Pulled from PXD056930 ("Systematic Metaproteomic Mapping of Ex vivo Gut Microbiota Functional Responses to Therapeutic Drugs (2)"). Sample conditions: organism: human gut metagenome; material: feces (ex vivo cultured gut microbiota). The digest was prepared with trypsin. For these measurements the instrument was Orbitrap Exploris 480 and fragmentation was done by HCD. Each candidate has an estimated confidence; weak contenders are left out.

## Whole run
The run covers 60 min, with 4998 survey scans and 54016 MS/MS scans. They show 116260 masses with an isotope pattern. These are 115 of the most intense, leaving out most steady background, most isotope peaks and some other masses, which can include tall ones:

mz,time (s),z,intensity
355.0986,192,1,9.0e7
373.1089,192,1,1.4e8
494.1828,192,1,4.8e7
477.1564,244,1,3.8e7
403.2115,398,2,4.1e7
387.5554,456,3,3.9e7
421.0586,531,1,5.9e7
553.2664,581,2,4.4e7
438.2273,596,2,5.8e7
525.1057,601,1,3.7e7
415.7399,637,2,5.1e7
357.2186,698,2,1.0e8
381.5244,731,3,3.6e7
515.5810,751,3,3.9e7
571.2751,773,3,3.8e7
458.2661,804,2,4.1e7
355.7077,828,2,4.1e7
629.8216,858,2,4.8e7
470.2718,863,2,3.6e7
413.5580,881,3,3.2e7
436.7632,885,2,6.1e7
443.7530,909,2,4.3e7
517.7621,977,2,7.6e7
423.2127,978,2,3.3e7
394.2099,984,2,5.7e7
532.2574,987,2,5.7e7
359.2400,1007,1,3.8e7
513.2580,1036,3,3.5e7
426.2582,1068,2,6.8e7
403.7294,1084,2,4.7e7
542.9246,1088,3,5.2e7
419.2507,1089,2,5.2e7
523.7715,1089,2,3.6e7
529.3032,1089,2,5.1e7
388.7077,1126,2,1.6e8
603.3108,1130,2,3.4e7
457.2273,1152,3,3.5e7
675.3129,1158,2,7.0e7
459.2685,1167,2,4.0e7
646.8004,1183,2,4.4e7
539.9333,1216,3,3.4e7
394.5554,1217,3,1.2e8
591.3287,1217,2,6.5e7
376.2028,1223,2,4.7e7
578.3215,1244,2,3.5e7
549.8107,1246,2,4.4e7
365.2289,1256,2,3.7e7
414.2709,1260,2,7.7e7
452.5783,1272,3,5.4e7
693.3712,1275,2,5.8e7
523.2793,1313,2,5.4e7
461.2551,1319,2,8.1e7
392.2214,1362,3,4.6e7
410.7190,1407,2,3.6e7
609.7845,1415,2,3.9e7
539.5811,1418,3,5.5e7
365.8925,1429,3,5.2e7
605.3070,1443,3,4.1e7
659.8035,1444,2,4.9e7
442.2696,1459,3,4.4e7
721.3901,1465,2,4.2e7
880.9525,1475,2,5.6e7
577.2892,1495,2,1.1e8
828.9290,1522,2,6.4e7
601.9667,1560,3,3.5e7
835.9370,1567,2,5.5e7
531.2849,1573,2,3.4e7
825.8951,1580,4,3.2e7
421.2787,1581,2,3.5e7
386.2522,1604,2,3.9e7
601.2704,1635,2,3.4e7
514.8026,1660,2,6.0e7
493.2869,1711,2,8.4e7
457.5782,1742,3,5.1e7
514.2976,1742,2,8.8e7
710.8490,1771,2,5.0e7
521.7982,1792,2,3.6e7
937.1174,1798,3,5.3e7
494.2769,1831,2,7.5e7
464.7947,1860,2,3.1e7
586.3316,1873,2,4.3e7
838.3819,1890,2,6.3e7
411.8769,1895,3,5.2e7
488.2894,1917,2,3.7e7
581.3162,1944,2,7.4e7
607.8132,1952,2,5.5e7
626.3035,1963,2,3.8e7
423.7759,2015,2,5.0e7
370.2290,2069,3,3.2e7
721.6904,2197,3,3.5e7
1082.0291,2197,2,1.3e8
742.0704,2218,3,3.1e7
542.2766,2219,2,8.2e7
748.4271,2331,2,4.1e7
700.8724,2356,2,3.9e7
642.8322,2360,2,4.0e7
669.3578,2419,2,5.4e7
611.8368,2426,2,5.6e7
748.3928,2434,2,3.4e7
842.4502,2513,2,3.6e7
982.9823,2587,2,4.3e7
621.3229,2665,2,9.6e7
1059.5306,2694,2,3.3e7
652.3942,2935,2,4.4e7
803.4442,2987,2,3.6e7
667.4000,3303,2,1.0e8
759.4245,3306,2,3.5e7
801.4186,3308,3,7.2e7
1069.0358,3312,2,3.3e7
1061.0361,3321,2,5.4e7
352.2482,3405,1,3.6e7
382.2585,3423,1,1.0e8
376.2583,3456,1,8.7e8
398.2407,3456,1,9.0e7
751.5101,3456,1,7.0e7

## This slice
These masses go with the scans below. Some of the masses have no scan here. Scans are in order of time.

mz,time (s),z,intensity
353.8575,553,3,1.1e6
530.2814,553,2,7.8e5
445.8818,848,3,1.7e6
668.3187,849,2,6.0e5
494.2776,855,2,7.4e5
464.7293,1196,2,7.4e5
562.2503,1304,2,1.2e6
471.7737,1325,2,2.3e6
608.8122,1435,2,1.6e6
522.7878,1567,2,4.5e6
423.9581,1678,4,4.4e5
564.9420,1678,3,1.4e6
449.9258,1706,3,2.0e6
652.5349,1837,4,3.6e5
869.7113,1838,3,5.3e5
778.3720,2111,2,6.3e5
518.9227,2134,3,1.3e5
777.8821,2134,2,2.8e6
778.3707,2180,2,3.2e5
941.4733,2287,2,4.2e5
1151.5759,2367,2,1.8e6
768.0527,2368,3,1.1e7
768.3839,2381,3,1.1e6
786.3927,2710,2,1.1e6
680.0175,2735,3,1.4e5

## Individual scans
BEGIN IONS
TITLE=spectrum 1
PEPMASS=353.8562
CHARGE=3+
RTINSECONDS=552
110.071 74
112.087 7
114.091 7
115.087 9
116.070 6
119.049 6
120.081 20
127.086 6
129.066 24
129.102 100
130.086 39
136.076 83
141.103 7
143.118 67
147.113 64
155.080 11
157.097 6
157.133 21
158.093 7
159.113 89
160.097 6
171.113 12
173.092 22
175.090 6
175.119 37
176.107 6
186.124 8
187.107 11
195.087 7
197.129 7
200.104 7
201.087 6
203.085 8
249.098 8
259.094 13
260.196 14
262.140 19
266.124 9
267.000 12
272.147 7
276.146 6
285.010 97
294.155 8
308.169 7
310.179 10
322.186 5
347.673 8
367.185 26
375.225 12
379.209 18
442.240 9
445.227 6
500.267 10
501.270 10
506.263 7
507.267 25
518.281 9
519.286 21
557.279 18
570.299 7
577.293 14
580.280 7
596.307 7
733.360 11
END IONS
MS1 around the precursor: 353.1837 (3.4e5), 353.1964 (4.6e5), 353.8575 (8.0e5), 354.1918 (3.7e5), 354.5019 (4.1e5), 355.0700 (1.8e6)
What each peak is: {"147.113": "y1", "310.179": "y2", "596.307": "y5", "733.360": "y6", "367.185": "y6^2", "445.227": "y8^2", "171.113": "b2", "129.102": "y1-H2O", "130.086": "y1-NH3", "143.118": "a2", "294.155": "int. GVH", "110.071": "immonium H", "136.076": "immonium Y"}
Likeliest peptide: AVGVHQSAYK
ID confidence: 0.95

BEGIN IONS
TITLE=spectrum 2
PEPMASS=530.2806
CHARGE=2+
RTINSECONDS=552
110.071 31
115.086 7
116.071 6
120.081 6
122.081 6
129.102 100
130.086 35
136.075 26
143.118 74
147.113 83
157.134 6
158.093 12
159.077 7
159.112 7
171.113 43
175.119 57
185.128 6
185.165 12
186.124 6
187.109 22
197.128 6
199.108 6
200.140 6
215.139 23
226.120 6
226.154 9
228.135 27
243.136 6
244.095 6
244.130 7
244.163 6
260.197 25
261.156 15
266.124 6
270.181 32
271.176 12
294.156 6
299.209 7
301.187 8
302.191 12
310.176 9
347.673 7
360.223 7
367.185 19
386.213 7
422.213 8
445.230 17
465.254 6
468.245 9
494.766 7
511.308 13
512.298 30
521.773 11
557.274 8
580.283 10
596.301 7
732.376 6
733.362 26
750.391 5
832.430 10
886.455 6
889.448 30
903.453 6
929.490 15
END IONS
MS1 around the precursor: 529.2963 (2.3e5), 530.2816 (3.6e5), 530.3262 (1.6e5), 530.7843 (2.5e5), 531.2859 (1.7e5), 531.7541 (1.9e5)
Same neutral mass as scan 1, at another charge and at about the same time. Shared peaks include that scan's b2, y1, y2, y5, y6, y6^2 and y8^2.
What each peak is: {"147.113": "y1", "310.176": "y2", "468.245": "y4", "596.301": "y5", "733.362": "y6", "367.185": "y6^2", "832.430": "y7", "889.448": "y8", "445.230": "y8^2", "494.766": "y9^2", "171.113": "b2", "228.135": "b3", "750.391": "b8", "129.102": "y1-H2O", "130.086": "y1-NH3", "732.376": "b8-H2O", "143.118": "a2", "200.140": "a3", "521.773": "parent-NH3^2", "159.077": "int. SA", "266.124": "int. HQ", "294.156": "int. GVH", "422.213": "int. GVHQ", "110.071": "immonium H", "136.075": "immonium Y"}
Likeliest peptide: AVGVHQSAYK
ID confidence: 0.99

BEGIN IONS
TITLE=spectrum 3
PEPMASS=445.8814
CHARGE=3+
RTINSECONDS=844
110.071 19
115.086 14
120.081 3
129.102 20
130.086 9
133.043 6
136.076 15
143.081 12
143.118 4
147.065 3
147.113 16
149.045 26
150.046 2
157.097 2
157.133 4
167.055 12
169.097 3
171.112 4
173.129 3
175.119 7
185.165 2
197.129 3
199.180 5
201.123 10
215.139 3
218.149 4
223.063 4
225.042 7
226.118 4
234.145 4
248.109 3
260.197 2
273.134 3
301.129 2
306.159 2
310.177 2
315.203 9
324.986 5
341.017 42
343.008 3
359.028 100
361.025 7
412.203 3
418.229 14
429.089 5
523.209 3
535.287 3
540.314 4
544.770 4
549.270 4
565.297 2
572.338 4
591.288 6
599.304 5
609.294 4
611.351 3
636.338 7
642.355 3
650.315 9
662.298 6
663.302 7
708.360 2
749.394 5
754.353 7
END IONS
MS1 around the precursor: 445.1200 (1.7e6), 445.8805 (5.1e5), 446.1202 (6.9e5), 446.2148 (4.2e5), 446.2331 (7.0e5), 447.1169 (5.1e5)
What each peak is: {"147.113": "y1", "310.177": "y2", "599.304": "y5", "412.203": "y10^3", "129.102": "y1-H2O", "130.086": "y1-NH3", "609.294": "y10-NH3^2", "171.112": "a2", "110.071": "immonium H", "133.043": "immonium C(cam)", "136.076": "immonium Y"}
Likeliest peptide: TPQC[Carbamidomethyl]HLTSTYK
ID confidence: 0.90

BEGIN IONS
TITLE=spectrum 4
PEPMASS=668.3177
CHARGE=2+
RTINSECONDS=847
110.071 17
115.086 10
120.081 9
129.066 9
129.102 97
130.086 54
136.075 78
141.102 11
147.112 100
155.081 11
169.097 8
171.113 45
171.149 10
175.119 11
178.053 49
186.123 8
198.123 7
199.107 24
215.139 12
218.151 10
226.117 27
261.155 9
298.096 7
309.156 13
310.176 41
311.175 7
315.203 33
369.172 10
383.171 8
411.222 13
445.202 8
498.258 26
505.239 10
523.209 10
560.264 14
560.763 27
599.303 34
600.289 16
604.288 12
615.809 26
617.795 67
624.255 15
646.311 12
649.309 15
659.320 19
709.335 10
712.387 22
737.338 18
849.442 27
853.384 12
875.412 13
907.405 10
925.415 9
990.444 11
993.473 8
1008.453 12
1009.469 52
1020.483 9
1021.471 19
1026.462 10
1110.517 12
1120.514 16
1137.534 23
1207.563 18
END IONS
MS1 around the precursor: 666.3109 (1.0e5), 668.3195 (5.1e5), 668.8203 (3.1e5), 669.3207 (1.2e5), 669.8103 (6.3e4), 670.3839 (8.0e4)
Same neutral mass as scan 3, at another charge and at about the same time. Shared peaks include that scan's y1, y2 and y5.
What each peak is: {"147.112": "y1", "310.176": "y2", "411.222": "y3", "498.258": "y4", "599.303": "y5", "712.387": "y6", "849.442": "y7", "1009.469": "y8", "505.239": "y8^2", "1137.534": "y9", "617.795": "y10^2", "199.107": "b2", "624.255": "b5", "737.338": "b6", "369.172": "b6^2", "925.415": "b8", "1026.462": "b9", "129.102": "y1-H2O", "130.086": "y1-NH3", "1120.514": "y9-NH3", "560.264": "y9-H2O^2", "560.763": "y9-NH3^2", "309.156": "b3-H2O", "907.405": "b8-H2O", "1008.453": "b9-H2O", "171.113": "a2", "659.320": "parent-H2O^2", "198.123": "int. PQ-CO", "215.139": "int. LT", "226.117": "int. PQ", "298.096": "int. C[Carbamidomethyl]H", "523.209": "int. PQC[Carbamidomethyl]H", "110.071": "immonium H", "136.075": "immonium Y"}
Likeliest peptide: TPQC[Carbamidomethyl]HLTSTYK
ID confidence: 0.90

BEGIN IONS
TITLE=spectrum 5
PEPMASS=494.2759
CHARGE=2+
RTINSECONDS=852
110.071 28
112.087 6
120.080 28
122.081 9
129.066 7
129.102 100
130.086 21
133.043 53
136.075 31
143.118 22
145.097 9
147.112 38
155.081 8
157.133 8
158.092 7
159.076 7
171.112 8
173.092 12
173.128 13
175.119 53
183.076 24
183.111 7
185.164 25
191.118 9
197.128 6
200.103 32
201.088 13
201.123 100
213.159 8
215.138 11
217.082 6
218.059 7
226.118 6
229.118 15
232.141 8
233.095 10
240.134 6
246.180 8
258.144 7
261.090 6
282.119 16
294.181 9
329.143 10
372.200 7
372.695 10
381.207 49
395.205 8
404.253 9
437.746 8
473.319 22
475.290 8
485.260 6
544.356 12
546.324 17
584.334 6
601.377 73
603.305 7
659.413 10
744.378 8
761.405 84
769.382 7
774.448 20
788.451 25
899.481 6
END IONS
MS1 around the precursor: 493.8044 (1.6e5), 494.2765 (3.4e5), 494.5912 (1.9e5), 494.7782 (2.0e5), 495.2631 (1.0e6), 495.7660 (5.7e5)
What each peak is: {"147.112": "y1", "246.180": "y2", "404.253": "y4", "475.290": "y5", "546.324": "y6", "659.413": "y7", "788.451": "y8", "200.103": "b2", "329.143": "b3", "129.102": "y1-H2O", "130.086": "y1-NH3", "899.481": "y9-NH3", "183.076": "b2-NH3"}
Likeliest peptide: AQELAASAVK
ID confidence: 0.99

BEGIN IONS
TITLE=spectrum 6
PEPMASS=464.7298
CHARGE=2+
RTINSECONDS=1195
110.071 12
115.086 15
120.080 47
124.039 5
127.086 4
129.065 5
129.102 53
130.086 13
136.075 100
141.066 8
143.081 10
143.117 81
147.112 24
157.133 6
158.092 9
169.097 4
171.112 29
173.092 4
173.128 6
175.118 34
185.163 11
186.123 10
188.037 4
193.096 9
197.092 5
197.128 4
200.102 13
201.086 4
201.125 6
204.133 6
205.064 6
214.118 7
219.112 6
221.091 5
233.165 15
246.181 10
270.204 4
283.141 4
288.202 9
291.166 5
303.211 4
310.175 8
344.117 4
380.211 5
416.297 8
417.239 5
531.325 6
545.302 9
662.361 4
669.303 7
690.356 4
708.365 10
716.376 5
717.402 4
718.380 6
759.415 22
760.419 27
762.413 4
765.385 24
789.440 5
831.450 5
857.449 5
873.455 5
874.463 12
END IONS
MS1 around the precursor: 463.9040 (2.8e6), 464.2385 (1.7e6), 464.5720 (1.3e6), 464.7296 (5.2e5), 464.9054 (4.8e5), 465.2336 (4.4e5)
What each peak is: {"175.118": "y1", "288.202": "y2", "417.239": "y3", "545.302": "y4", "708.365": "y5", "765.385": "y6", "221.091": "b2", "158.092": "y1-NH3", "690.356": "y5-H2O", "193.096": "a2", "136.075": "immonium Y"}
Likeliest peptide: YGYQEIR
ID confidence: 0.90
Probable co-eluting peptide: AVAAGM[Oxidation]NPMDLKR (3+, m/z 463.90): b2 171.112, y2 303.211, y3 416.297, y4 531.325, y5 662.361, y6 759.415, y7 873.455

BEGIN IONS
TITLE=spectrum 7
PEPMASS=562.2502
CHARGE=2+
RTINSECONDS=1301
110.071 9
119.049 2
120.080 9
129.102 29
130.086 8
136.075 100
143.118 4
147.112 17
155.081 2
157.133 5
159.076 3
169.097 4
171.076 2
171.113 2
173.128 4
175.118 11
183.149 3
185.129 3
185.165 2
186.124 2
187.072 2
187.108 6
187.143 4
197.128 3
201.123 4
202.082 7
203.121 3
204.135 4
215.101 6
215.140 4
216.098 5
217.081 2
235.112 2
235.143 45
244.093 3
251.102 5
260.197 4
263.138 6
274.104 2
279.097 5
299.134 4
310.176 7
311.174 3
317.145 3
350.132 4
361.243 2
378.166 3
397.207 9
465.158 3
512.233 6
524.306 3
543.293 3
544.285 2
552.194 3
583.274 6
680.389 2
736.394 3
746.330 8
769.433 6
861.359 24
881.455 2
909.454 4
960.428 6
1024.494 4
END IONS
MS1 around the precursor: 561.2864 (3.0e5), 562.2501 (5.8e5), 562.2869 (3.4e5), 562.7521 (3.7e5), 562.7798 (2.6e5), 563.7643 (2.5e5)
What each peak is: {"147.112": "y1", "310.176": "y2", "397.207": "y3", "512.233": "y4", "583.274": "y5", "746.330": "y6", "861.359": "y7", "960.428": "y8", "263.138": "b2", "378.166": "b3", "129.102": "y1-H2O", "130.086": "y1-NH3", "235.143": "a2", "159.076": "int. AD-CO", "187.072": "int. AD", "187.108": "int. VD-CO", "215.101": "int. VD", "251.102": "int. SY", "274.104": "int. ADS", "279.097": "int. DY", "350.132": "int. DYA", "465.158": "int. DYAD", "136.075": "immonium Y"}
Likeliest peptide: YVDYADSYK
ID confidence: 0.99

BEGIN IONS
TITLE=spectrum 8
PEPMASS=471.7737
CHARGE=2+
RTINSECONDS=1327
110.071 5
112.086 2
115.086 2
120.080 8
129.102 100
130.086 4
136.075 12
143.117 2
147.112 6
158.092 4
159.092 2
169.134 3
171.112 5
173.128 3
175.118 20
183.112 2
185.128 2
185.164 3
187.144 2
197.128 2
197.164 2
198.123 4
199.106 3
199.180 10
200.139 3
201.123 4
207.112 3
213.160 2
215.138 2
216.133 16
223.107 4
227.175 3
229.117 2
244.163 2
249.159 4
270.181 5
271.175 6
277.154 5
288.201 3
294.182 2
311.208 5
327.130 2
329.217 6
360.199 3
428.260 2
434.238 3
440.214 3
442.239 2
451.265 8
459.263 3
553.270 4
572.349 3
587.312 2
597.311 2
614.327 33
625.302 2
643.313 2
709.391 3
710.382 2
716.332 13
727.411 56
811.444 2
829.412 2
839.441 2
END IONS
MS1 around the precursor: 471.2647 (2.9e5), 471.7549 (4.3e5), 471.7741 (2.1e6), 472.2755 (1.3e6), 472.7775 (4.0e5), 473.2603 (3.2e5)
What each peak is: {"175.118": "y1", "288.201": "y2", "451.265": "y3", "614.327": "y4", "727.411": "y5", "428.260": "y6^2", "216.133": "b2", "329.217": "b3", "158.092": "y1-NH3", "271.175": "y2-NH3", "434.238": "y3-NH3", "710.382": "y5-NH3", "198.123": "b2-H2O", "199.106": "b2-NH3", "311.208": "b3-H2O", "249.159": "int. LY-CO", "277.154": "int. LY", "327.130": "int. YY", "440.214": "int. LYY", "112.086": "immonium R-NH3", "136.075": "immonium Y"}
Likeliest peptide: SKLYYLR
ID confidence: 0.99

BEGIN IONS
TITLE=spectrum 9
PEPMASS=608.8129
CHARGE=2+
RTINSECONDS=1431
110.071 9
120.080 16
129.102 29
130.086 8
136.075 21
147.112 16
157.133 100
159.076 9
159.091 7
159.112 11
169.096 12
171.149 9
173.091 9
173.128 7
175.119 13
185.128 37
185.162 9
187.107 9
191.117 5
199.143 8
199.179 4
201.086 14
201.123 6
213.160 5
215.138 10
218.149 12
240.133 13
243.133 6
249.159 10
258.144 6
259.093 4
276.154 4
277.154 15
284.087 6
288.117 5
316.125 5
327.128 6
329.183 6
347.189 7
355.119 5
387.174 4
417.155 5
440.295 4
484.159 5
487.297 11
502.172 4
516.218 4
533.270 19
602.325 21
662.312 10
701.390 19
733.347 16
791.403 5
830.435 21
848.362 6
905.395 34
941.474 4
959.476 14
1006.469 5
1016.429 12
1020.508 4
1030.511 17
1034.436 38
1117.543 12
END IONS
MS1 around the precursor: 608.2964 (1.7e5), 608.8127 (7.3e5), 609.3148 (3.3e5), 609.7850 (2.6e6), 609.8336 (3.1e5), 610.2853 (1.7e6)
What each peak is: {"175.119": "y1", "487.297": "y5", "602.325": "y6", "701.390": "y7", "830.435": "y8", "959.476": "y9", "1030.511": "y10", "1117.543": "y11", "187.107": "b2", "258.144": "b3", "941.474": "y9-H2O", "169.096": "b2-H2O", "240.133": "b3-H2O", "159.112": "a2", "288.117": "int. SAE"}
Likeliest peptide: VSAEEVDAAVAR
ID confidence: 0.99
Probable co-eluting peptide: ALEGDAEWEAK (2+, m/z 609.78): y1 147.112, b2 185.128, y2 218.149, y3 347.189, y4 533.270, y5 662.312, y6 733.347, y8 905.395, y9 1034.436

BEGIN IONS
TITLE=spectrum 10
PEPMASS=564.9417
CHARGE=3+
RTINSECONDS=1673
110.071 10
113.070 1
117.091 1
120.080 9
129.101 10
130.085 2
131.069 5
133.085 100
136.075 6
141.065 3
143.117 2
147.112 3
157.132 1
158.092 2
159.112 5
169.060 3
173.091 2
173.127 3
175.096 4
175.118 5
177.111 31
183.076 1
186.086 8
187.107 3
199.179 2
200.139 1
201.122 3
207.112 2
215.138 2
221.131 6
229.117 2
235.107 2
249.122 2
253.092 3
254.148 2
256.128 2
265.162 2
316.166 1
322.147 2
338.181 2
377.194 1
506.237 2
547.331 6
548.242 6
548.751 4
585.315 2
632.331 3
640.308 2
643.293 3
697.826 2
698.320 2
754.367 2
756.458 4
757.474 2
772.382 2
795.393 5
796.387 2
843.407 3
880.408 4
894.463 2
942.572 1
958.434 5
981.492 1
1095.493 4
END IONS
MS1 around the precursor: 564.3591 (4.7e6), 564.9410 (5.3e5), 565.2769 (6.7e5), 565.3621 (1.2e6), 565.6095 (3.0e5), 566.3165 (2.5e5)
What each peak is: {"175.118": "y1", "377.194": "y3", "506.237": "y4", "643.293": "y5", "322.147": "y5^2", "843.407": "y7", "958.434": "y8", "1095.493": "y9", "640.308": "y11^2", "697.826": "y12^2", "754.367": "y13^2", "186.086": "b2", "169.060": "b2-NH3", "158.092": "a2", "110.071": "immonium H"}
Likeliest peptide: ANLDAIHDTVHEMAR
ID confidence: 0.99

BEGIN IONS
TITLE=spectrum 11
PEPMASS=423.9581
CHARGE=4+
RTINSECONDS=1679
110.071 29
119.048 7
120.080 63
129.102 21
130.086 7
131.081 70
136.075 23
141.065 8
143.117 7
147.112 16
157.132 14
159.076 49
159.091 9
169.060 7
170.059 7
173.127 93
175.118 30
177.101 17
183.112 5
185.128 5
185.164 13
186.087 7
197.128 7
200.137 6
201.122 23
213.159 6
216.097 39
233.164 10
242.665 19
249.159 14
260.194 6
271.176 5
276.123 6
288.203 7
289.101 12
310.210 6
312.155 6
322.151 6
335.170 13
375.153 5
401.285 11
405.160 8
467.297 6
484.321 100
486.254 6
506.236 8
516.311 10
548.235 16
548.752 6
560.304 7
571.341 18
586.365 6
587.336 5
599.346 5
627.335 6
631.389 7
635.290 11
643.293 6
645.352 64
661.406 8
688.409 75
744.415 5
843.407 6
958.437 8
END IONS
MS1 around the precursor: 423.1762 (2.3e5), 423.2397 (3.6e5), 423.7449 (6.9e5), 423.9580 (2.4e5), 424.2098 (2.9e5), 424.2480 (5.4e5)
The same neutral mass as scan 10, at another charge and at about the same time. Shared peaks include that scan's b2, y1, y4, y5, y5^2, y7 and y8.
What each peak is: {"175.118": "y1", "506.236": "y4", "643.293": "y5", "322.151": "y5^2", "843.407": "y7", "958.437": "y8", "186.087": "b2", "169.060": "b2-NH3", "271.176": "a3", "110.071": "immonium H"}
Likeliest peptide: ANLDAIHDTVHEMAR
ID confidence: 0.85

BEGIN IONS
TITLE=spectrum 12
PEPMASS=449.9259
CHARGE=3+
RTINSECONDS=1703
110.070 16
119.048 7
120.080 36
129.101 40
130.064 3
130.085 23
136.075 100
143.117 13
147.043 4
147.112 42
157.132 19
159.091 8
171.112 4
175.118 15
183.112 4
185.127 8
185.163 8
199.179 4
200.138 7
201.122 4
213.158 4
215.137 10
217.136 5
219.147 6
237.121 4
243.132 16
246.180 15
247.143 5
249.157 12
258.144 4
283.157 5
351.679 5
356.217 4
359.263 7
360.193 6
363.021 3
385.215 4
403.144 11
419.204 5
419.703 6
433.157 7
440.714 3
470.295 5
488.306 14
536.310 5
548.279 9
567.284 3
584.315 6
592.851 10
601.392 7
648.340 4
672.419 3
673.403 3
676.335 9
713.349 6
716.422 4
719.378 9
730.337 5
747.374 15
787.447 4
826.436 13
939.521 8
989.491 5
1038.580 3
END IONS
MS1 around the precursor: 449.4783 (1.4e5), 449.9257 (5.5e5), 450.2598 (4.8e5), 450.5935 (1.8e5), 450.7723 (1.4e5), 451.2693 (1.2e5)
What each peak is: {"147.112": "y1", "246.180": "y2", "359.263": "y3", "488.306": "y4", "601.392": "y5", "672.419": "y6", "536.310": "y9^2", "592.851": "y10^2", "548.279": "b4", "676.335": "b5", "747.374": "b6", "989.491": "b8", "129.101": "y1-H2O", "130.085": "y1-NH3", "470.295": "y4-H2O", "249.157": "a2", "648.340": "a5", "719.378": "a6", "157.132": "int. AI-CO", "185.127": "int. AI", "185.163": "int. LV-CO", "213.158": "int. LV", "215.137": "int. IE-CO", "243.132": "int. IE", "356.217": "int. IEL", "385.215": "int. LRD", "136.075": "immonium Y"}
Likeliest peptide: YLRDQAIELVK
ID confidence: 0.99

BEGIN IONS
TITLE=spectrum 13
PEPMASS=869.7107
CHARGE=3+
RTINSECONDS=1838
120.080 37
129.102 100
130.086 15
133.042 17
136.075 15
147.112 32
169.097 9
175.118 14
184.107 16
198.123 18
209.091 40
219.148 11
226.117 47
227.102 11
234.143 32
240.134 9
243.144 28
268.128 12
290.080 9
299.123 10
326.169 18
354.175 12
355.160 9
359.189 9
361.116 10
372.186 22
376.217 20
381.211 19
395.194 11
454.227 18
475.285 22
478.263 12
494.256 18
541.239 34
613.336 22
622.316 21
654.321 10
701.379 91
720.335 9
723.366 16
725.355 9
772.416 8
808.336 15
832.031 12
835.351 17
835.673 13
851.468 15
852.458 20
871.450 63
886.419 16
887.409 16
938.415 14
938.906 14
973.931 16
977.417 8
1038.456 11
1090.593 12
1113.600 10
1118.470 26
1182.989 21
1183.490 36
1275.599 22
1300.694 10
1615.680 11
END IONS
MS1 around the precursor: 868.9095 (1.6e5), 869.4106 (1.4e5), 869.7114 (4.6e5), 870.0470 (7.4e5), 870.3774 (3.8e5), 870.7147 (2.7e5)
What each peak is: {"147.112": "y1", "234.143": "y2", "381.211": "y3", "541.239": "y4", "654.321": "y5", "725.355": "y6", "1615.680": "y13", "808.336": "y13^2", "938.415": "y15^2", "973.931": "y16^2", "1038.456": "y17^2", "1118.470": "y18^2", "1182.989": "y19^2", "243.144": "b2", "372.186": "b3", "129.102": "y1-H2O", "130.086": "y1-NH3", "226.117": "b2-NH3", "354.175": "b3-H2O", "355.160": "b3-NH3", "361.116": "int. C[Carbamidomethyl]EA", "120.080": "immonium F", "133.042": "immonium C(cam)", "1183.490": "y19^2+i"}
Likeliest peptide: NKEC[Carbamidomethyl]EAFIC[Carbamidomethyl]NC[Carbamidomethyl]DRNAAIC[Carbamidomethyl]FSK
ID confidence: 0.99

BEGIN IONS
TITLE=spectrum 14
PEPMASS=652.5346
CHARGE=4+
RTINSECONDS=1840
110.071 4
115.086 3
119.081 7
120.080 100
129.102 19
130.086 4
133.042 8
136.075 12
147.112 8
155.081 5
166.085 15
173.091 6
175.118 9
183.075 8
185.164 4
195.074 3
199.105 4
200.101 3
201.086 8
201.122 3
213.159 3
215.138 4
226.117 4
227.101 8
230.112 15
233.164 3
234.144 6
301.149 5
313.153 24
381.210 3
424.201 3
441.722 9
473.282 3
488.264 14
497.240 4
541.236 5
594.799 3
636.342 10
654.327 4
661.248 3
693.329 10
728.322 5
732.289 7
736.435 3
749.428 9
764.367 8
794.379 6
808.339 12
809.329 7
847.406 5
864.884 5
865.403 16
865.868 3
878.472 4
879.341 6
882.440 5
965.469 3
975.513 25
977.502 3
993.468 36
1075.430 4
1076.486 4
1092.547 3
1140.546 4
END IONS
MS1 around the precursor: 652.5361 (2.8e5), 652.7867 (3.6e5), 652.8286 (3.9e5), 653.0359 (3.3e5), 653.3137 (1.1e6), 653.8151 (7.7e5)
Same neutral mass as scan 13, at another charge and at about the same time. Shared peaks include that scan's y1, y2, y3, y4, y5 and y13^2.
What each peak is: {"147.112": "y1", "234.144": "y2", "381.210": "y3", "541.236": "y4", "654.327": "y5", "728.322": "y12^2", "808.339": "y13^2", "864.884": "y14^2", "661.248": "b5", "732.289": "b6", "129.102": "y1-H2O", "130.086": "y1-NH3", "226.117": "b2-NH3", "120.080": "immonium F", "133.042": "immonium C(cam)"}
Likeliest peptide: NKEC[Carbamidomethyl]EAFIC[Carbamidomethyl]NC[Carbamidomethyl]DRNAAIC[Carbamidomethyl]FSK
ID confidence: 0.90
Probable co-eluting peptide: EAEPEIYNAIR (2+, m/z 652.83): y1 175.118, b2 201.086, y4 473.282, y5 636.342, y6 749.428, y7 878.472

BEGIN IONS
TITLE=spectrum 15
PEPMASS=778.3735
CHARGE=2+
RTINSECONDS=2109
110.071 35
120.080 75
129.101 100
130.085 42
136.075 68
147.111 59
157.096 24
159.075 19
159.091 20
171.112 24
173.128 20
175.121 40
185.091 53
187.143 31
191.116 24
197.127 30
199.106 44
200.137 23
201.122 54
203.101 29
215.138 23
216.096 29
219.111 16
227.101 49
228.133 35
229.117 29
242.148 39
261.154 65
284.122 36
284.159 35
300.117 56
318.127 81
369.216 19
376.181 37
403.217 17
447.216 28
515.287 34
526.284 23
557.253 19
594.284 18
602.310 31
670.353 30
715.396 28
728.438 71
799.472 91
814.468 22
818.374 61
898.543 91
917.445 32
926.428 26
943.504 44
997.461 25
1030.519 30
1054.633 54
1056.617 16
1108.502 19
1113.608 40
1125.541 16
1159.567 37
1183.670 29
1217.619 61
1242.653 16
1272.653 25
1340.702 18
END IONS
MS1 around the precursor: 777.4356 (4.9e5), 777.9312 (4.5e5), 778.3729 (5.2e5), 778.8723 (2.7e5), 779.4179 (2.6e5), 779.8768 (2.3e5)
What each peak is: {"147.111": "y1", "261.154": "y2", "376.181": "y3", "447.216": "y4", "594.284": "y5", "926.428": "y8", "997.461": "y9", "203.101": "b2", "318.127": "b3", "129.101": "y1-H2O", "130.085": "y1-NH3", "1108.502": "y10-NH3", "185.091": "b2-H2O", "300.117": "b3-H2O", "120.080": "immonium F"}
Likeliest peptide: TTDIQAANFFAN[Deamidated]NK
ID confidence: 0.90
Competing matches: TTDIQAANFFANN[Deamidated]K (0.10)
Too few site-determining ions to place the modification firmly.

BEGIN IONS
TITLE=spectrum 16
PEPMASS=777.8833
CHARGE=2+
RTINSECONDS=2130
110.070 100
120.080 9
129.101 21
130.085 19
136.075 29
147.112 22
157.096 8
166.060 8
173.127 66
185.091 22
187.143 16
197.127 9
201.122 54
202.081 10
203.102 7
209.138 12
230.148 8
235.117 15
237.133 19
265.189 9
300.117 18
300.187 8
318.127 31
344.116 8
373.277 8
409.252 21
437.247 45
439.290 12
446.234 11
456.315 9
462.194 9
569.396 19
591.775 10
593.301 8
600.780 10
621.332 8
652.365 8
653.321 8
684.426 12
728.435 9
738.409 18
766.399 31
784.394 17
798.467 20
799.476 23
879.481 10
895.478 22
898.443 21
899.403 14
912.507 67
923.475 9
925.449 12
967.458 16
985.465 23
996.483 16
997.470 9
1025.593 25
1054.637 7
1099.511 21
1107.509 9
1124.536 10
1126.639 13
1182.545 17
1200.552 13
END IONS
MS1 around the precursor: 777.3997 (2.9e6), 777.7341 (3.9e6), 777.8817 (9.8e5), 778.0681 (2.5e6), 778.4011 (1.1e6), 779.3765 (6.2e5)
Against scan 15, the neutral mass is about 0.98 Da lighter. Shared peaks include scan 15's b2, b3 and y1. Shifted by that mass: scan 15's y4 to 446.234, y5 to 593.301, y8 to 925.449, y9 to 996.483.
What each peak is: {"147.112": "y1", "446.234": "y4", "593.301": "y5", "925.449": "y8", "996.483": "y9", "1124.536": "y10", "203.102": "b2", "318.127": "b3", "129.101": "y1-H2O", "130.085": "y1-NH3", "1107.509": "y10-NH3", "185.091": "b2-H2O", "300.117": "b3-H2O", "120.080": "immonium F"}
Likeliest peptide: TTDIQAANFFANNK
ID confidence: 0.99

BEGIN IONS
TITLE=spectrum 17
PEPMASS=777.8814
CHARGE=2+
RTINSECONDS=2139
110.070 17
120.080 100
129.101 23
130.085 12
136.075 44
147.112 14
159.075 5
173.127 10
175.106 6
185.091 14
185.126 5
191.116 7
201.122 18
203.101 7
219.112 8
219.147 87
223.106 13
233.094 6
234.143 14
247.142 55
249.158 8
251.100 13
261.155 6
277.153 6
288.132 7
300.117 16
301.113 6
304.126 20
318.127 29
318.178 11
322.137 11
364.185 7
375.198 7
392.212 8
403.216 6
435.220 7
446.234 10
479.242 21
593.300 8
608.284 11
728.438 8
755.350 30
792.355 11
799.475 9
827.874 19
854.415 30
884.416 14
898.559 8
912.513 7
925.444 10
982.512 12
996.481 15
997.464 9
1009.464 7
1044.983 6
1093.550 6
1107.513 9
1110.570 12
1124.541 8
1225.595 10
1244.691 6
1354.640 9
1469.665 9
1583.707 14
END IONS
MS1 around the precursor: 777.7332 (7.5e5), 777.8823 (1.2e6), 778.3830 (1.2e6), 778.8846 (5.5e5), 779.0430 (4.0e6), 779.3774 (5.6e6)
The same precursor as scan 16 and at about the same time. Shared peaks include that scan's b2, b3, y1, y4, y5, y8, y9 and y10.
What each peak is: {"147.112": "y1", "261.155": "y2", "375.198": "y3", "446.234": "y4", "593.300": "y5", "854.415": "y7", "925.444": "y8", "996.481": "y9", "1124.541": "y10", "203.101": "b2", "318.127": "b3", "129.101": "y1-H2O", "130.085": "y1-NH3", "1107.513": "y10-NH3", "185.091": "b2-H2O", "300.117": "b3-H2O", "175.106": "a2", "120.080": "immonium F"}
Likeliest peptide: TTDIQAANFFANNK
ID confidence: 0.99

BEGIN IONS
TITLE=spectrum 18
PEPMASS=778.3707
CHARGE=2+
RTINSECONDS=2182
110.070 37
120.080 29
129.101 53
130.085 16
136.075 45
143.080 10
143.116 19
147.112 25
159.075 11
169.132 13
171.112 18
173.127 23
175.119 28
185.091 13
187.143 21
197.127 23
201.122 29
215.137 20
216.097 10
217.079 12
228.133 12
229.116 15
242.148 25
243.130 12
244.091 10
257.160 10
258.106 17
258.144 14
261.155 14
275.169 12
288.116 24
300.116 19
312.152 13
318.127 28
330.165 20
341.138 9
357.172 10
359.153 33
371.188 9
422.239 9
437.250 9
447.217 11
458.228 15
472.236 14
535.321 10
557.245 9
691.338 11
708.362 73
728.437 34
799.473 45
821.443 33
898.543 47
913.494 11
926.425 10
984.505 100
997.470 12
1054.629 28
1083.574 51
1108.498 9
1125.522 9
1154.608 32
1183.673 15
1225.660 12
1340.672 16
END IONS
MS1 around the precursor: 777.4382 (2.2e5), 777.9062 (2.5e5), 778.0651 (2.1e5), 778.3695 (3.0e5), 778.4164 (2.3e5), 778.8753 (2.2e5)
The same precursor as scan 15. The peaks in common include scan 15's b3, y1, y2, y4, y8 and y9.
What each peak is: {"147.112": "y1", "261.155": "y2", "447.217": "y4", "926.425": "y8", "997.470": "y9", "1125.522": "y10", "318.127": "b3", "129.101": "y1-H2O", "130.085": "y1-NH3", "359.153": "y3-NH3", "1108.498": "y10-NH3", "185.091": "b2-H2O", "300.116": "b3-H2O", "120.080": "immonium F"}
Likeliest peptide: TTDIQAANFFAN[Deamidated]NK
ID confidence: 0.85
Competing matches: TTDIQAANFFANN[Deamidated]K (0.10)
Too few site-determining ions to place the modification firmly.

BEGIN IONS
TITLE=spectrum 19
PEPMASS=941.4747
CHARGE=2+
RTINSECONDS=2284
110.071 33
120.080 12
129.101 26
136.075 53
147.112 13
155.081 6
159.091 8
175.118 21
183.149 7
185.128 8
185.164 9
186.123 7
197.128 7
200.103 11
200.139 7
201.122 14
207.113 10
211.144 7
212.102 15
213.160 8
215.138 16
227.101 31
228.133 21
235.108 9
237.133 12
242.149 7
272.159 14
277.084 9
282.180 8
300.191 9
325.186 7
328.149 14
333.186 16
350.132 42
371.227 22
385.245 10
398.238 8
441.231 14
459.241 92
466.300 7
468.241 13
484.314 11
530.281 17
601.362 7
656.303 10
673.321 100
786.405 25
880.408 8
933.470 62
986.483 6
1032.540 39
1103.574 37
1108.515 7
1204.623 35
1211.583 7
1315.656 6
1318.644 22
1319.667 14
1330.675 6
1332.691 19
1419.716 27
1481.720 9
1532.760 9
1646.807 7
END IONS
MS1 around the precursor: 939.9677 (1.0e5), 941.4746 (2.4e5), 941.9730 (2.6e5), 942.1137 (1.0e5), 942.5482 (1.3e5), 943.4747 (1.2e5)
What each peak is: {"175.118": "y1", "333.186": "y3", "673.321": "y6", "786.405": "y7", "933.470": "y8", "1032.540": "y9", "1103.574": "y10", "1204.623": "y11", "1332.691": "y12", "1419.716": "y13", "235.108": "b2", "350.132": "b3", "1315.656": "y12-NH3", "207.113": "a2", "183.149": "int. IP-CO", "201.122": "int. LS", "211.144": "int. IP", "272.159": "int. TAV", "120.080": "immonium F", "136.075": "immonium Y"}
Likeliest peptide: YADLSQTAVFIPQDASR
ID confidence: 0.99

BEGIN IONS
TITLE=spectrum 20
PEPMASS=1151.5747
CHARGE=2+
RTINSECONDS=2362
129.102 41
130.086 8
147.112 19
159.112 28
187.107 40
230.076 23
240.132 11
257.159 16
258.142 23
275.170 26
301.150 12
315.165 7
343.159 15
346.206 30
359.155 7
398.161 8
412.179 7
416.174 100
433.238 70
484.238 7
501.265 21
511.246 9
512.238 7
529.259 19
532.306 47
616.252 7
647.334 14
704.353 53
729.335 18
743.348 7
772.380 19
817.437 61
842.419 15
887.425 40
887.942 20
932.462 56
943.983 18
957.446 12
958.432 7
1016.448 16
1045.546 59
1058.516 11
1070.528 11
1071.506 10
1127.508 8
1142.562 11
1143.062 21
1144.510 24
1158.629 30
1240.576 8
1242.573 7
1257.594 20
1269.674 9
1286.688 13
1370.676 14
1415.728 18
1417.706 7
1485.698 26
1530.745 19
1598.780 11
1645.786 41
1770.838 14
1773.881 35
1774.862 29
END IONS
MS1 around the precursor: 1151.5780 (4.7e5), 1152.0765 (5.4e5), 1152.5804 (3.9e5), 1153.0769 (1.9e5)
What each peak is: {"147.112": "y1", "275.170": "y2", "346.206": "y3", "433.238": "y4", "532.306": "y5", "647.334": "y6", "704.353": "y7", "817.437": "y8", "932.462": "y9", "1045.546": "y10", "1158.629": "y11", "1286.688": "y12", "1415.728": "y13", "1530.745": "y14", "1645.786": "y15", "1773.881": "y16", "943.983": "y17^2", "1058.516": "y19^2", "187.107": "b2", "301.150": "b3", "416.174": "b4", "529.259": "b5", "772.380": "b7", "1016.448": "b9", "1144.510": "b10", "1257.594": "b11", "1370.676": "b12", "1485.698": "b13", "743.348": "b13^2", "1598.780": "b14", "1770.838": "b16", "129.102": "y1-H2O", "130.086": "y1-NH3", "257.159": "y2-H2O", "258.142": "y2-NH3", "398.161": "b4-H2O", "511.246": "b5-H2O", "159.112": "a2", "501.265": "a5", "1142.562": "parent-H2O^2", "1143.062": "parent-NH3^2", "230.076": "int. ND", "343.159": "int. NDI", "359.155": "int. KDD"}
Likeliest peptide: SVNDIKDDEQILDLGDVSAQK
ID confidence: 0.99

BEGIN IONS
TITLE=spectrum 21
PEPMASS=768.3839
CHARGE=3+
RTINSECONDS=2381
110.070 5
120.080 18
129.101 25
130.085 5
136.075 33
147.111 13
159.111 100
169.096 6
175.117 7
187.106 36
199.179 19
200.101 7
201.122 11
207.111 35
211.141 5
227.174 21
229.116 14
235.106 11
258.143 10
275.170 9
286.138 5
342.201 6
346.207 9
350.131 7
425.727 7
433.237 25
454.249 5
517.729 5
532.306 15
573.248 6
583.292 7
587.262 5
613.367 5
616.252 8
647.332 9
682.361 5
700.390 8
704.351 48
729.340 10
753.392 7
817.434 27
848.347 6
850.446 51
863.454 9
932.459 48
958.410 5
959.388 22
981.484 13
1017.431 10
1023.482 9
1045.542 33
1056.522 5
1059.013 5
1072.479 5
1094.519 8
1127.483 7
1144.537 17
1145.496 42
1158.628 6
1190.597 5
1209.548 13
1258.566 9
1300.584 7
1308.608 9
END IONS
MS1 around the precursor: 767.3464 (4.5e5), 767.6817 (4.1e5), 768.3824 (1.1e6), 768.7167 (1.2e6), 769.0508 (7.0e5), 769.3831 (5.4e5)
Relative to scan 20, the neutral mass is about 1.00 Da heavier. Shared peaks include that scan's y4, y5, y6, y7, y8, y9, y10 and y11. Shifted by that mass, divided by the ion's charge: that scan's b9 to 1017.431, b10 to 1145.496, b11 to 1258.566, y19^2 to 1059.013.
What each peak is: {"147.111": "y1", "275.170": "y2", "346.207": "y3", "433.237": "y4", "532.306": "y5", "647.332": "y6", "704.351": "y7", "817.434": "y8", "932.459": "y9", "1045.542": "y10", "1158.628": "y11", "1059.013": "y19^2", "187.106": "b2", "1017.431": "b9", "1145.496": "b10", "573.248": "b10^2", "1258.566": "b11", "129.101": "y1-H2O", "130.085": "y1-NH3", "258.143": "y2-NH3", "169.096": "b2-H2O", "1127.483": "b10-H2O", "159.111": "a2", "199.179": "int. IL-CO", "200.101": "int. AQ", "201.122": "int. DI-CO", "227.174": "int. IL", "229.116": "int. DI", "286.138": "int. DLG", "342.201": "int. ILD"}
Likeliest peptide: SVN[Deamidated]DIKDDEQILDLGDVSAQK
ID confidence: 0.90

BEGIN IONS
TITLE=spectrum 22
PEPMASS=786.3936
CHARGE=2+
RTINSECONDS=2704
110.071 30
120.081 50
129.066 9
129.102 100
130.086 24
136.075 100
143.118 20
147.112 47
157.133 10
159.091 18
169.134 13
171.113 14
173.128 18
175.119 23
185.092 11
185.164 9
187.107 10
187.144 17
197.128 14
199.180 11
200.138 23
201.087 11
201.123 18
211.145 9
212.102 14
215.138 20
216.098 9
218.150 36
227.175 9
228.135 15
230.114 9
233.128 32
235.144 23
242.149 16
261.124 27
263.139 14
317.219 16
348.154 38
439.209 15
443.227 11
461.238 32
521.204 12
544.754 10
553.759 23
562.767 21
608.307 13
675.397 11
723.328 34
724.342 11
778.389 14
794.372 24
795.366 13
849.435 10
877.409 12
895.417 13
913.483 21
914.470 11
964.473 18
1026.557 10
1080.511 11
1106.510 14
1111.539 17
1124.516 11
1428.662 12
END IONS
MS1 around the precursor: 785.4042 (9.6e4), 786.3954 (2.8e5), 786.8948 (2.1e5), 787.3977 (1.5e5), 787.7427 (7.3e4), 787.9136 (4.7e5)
What each peak is: no ion series assigned
Likeliest peptide: no peptide assigned

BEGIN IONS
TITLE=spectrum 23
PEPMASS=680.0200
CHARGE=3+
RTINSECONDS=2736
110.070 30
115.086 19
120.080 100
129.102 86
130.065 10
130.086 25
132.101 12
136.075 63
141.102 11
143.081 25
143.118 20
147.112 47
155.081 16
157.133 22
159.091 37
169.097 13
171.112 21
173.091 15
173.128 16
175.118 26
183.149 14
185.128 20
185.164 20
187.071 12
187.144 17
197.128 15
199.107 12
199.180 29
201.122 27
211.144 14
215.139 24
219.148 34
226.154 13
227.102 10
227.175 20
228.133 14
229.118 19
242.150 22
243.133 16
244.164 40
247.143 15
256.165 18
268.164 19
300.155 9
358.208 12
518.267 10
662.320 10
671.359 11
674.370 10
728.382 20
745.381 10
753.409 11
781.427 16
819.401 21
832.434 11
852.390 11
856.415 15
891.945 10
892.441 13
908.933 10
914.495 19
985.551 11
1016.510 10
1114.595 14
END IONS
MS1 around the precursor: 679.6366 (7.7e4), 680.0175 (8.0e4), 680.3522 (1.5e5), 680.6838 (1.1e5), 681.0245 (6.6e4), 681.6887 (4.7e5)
What each peak is: {"147.112": "y1", "244.164": "y2", "358.208": "y3", "671.359": "y6", "728.382": "y7", "856.415": "y15^2", "891.945": "y16^2", "143.081": "b2", "256.165": "b3", "129.102": "y1-H2O", "130.086": "y1-NH3", "226.154": "y2-H2O", "819.401": "y14-NH3^2", "115.086": "a2", "242.150": "int. LAG", "300.155": "int. GIE", "110.070": "immonium H", "120.080": "immonium F", "159.091": "immonium W", "892.441": "y16^2+i"}
Likeliest peptide: AALAGIDHVEFWGIEANPK
ID confidence: 0.90

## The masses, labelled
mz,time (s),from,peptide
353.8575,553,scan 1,AVGVHQSAYK
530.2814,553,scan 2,AVGVHQSAYK
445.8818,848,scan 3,TPQC[Carbamidomethyl]HLTSTYK
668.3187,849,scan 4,TPQC[Carbamidomethyl]HLTSTYK
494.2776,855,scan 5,AQELAASAVK
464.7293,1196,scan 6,YGYQEIR
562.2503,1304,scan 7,YVDYADSYK
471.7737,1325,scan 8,SKLYYLR
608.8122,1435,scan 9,VSAEEVDAAVAR
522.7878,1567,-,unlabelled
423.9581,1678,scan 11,ANLDAIHDTVHEMAR
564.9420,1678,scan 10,ANLDAIHDTVHEMAR
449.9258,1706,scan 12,YLRDQAIELVK
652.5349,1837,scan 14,NKEC[Carbamidomethyl]EAFIC[Carbamidomethyl]NC[Carbamidomethyl]DRNAAIC[Carbamidomethyl]FSK
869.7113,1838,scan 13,NKEC[Carbamidomethyl]EAFIC[Carbamidomethyl]NC[Carbamidomethyl]DRNAAIC[Carbamidomethyl]FSK
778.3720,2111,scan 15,TTDIQAANFFAN[Deamidated]NK (site uncertain)
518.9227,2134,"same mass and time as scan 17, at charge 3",TTDIQAANFFANNK
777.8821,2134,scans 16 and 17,TTDIQAANFFANNK
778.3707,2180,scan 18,TTDIQAANFFAN[Deamidated]NK (site uncertain)
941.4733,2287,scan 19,YADLSQTAVFIPQDASR
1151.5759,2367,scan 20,SVNDIKDDEQILDLGDVSAQK
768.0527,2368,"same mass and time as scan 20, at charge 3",SVNDIKDDEQILDLGDVSAQK
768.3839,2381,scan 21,SVN[Deamidated]DIKDDEQILDLGDVSAQK
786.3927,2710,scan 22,unlabelled
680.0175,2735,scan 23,AALAGIDHVEFWGIEANPK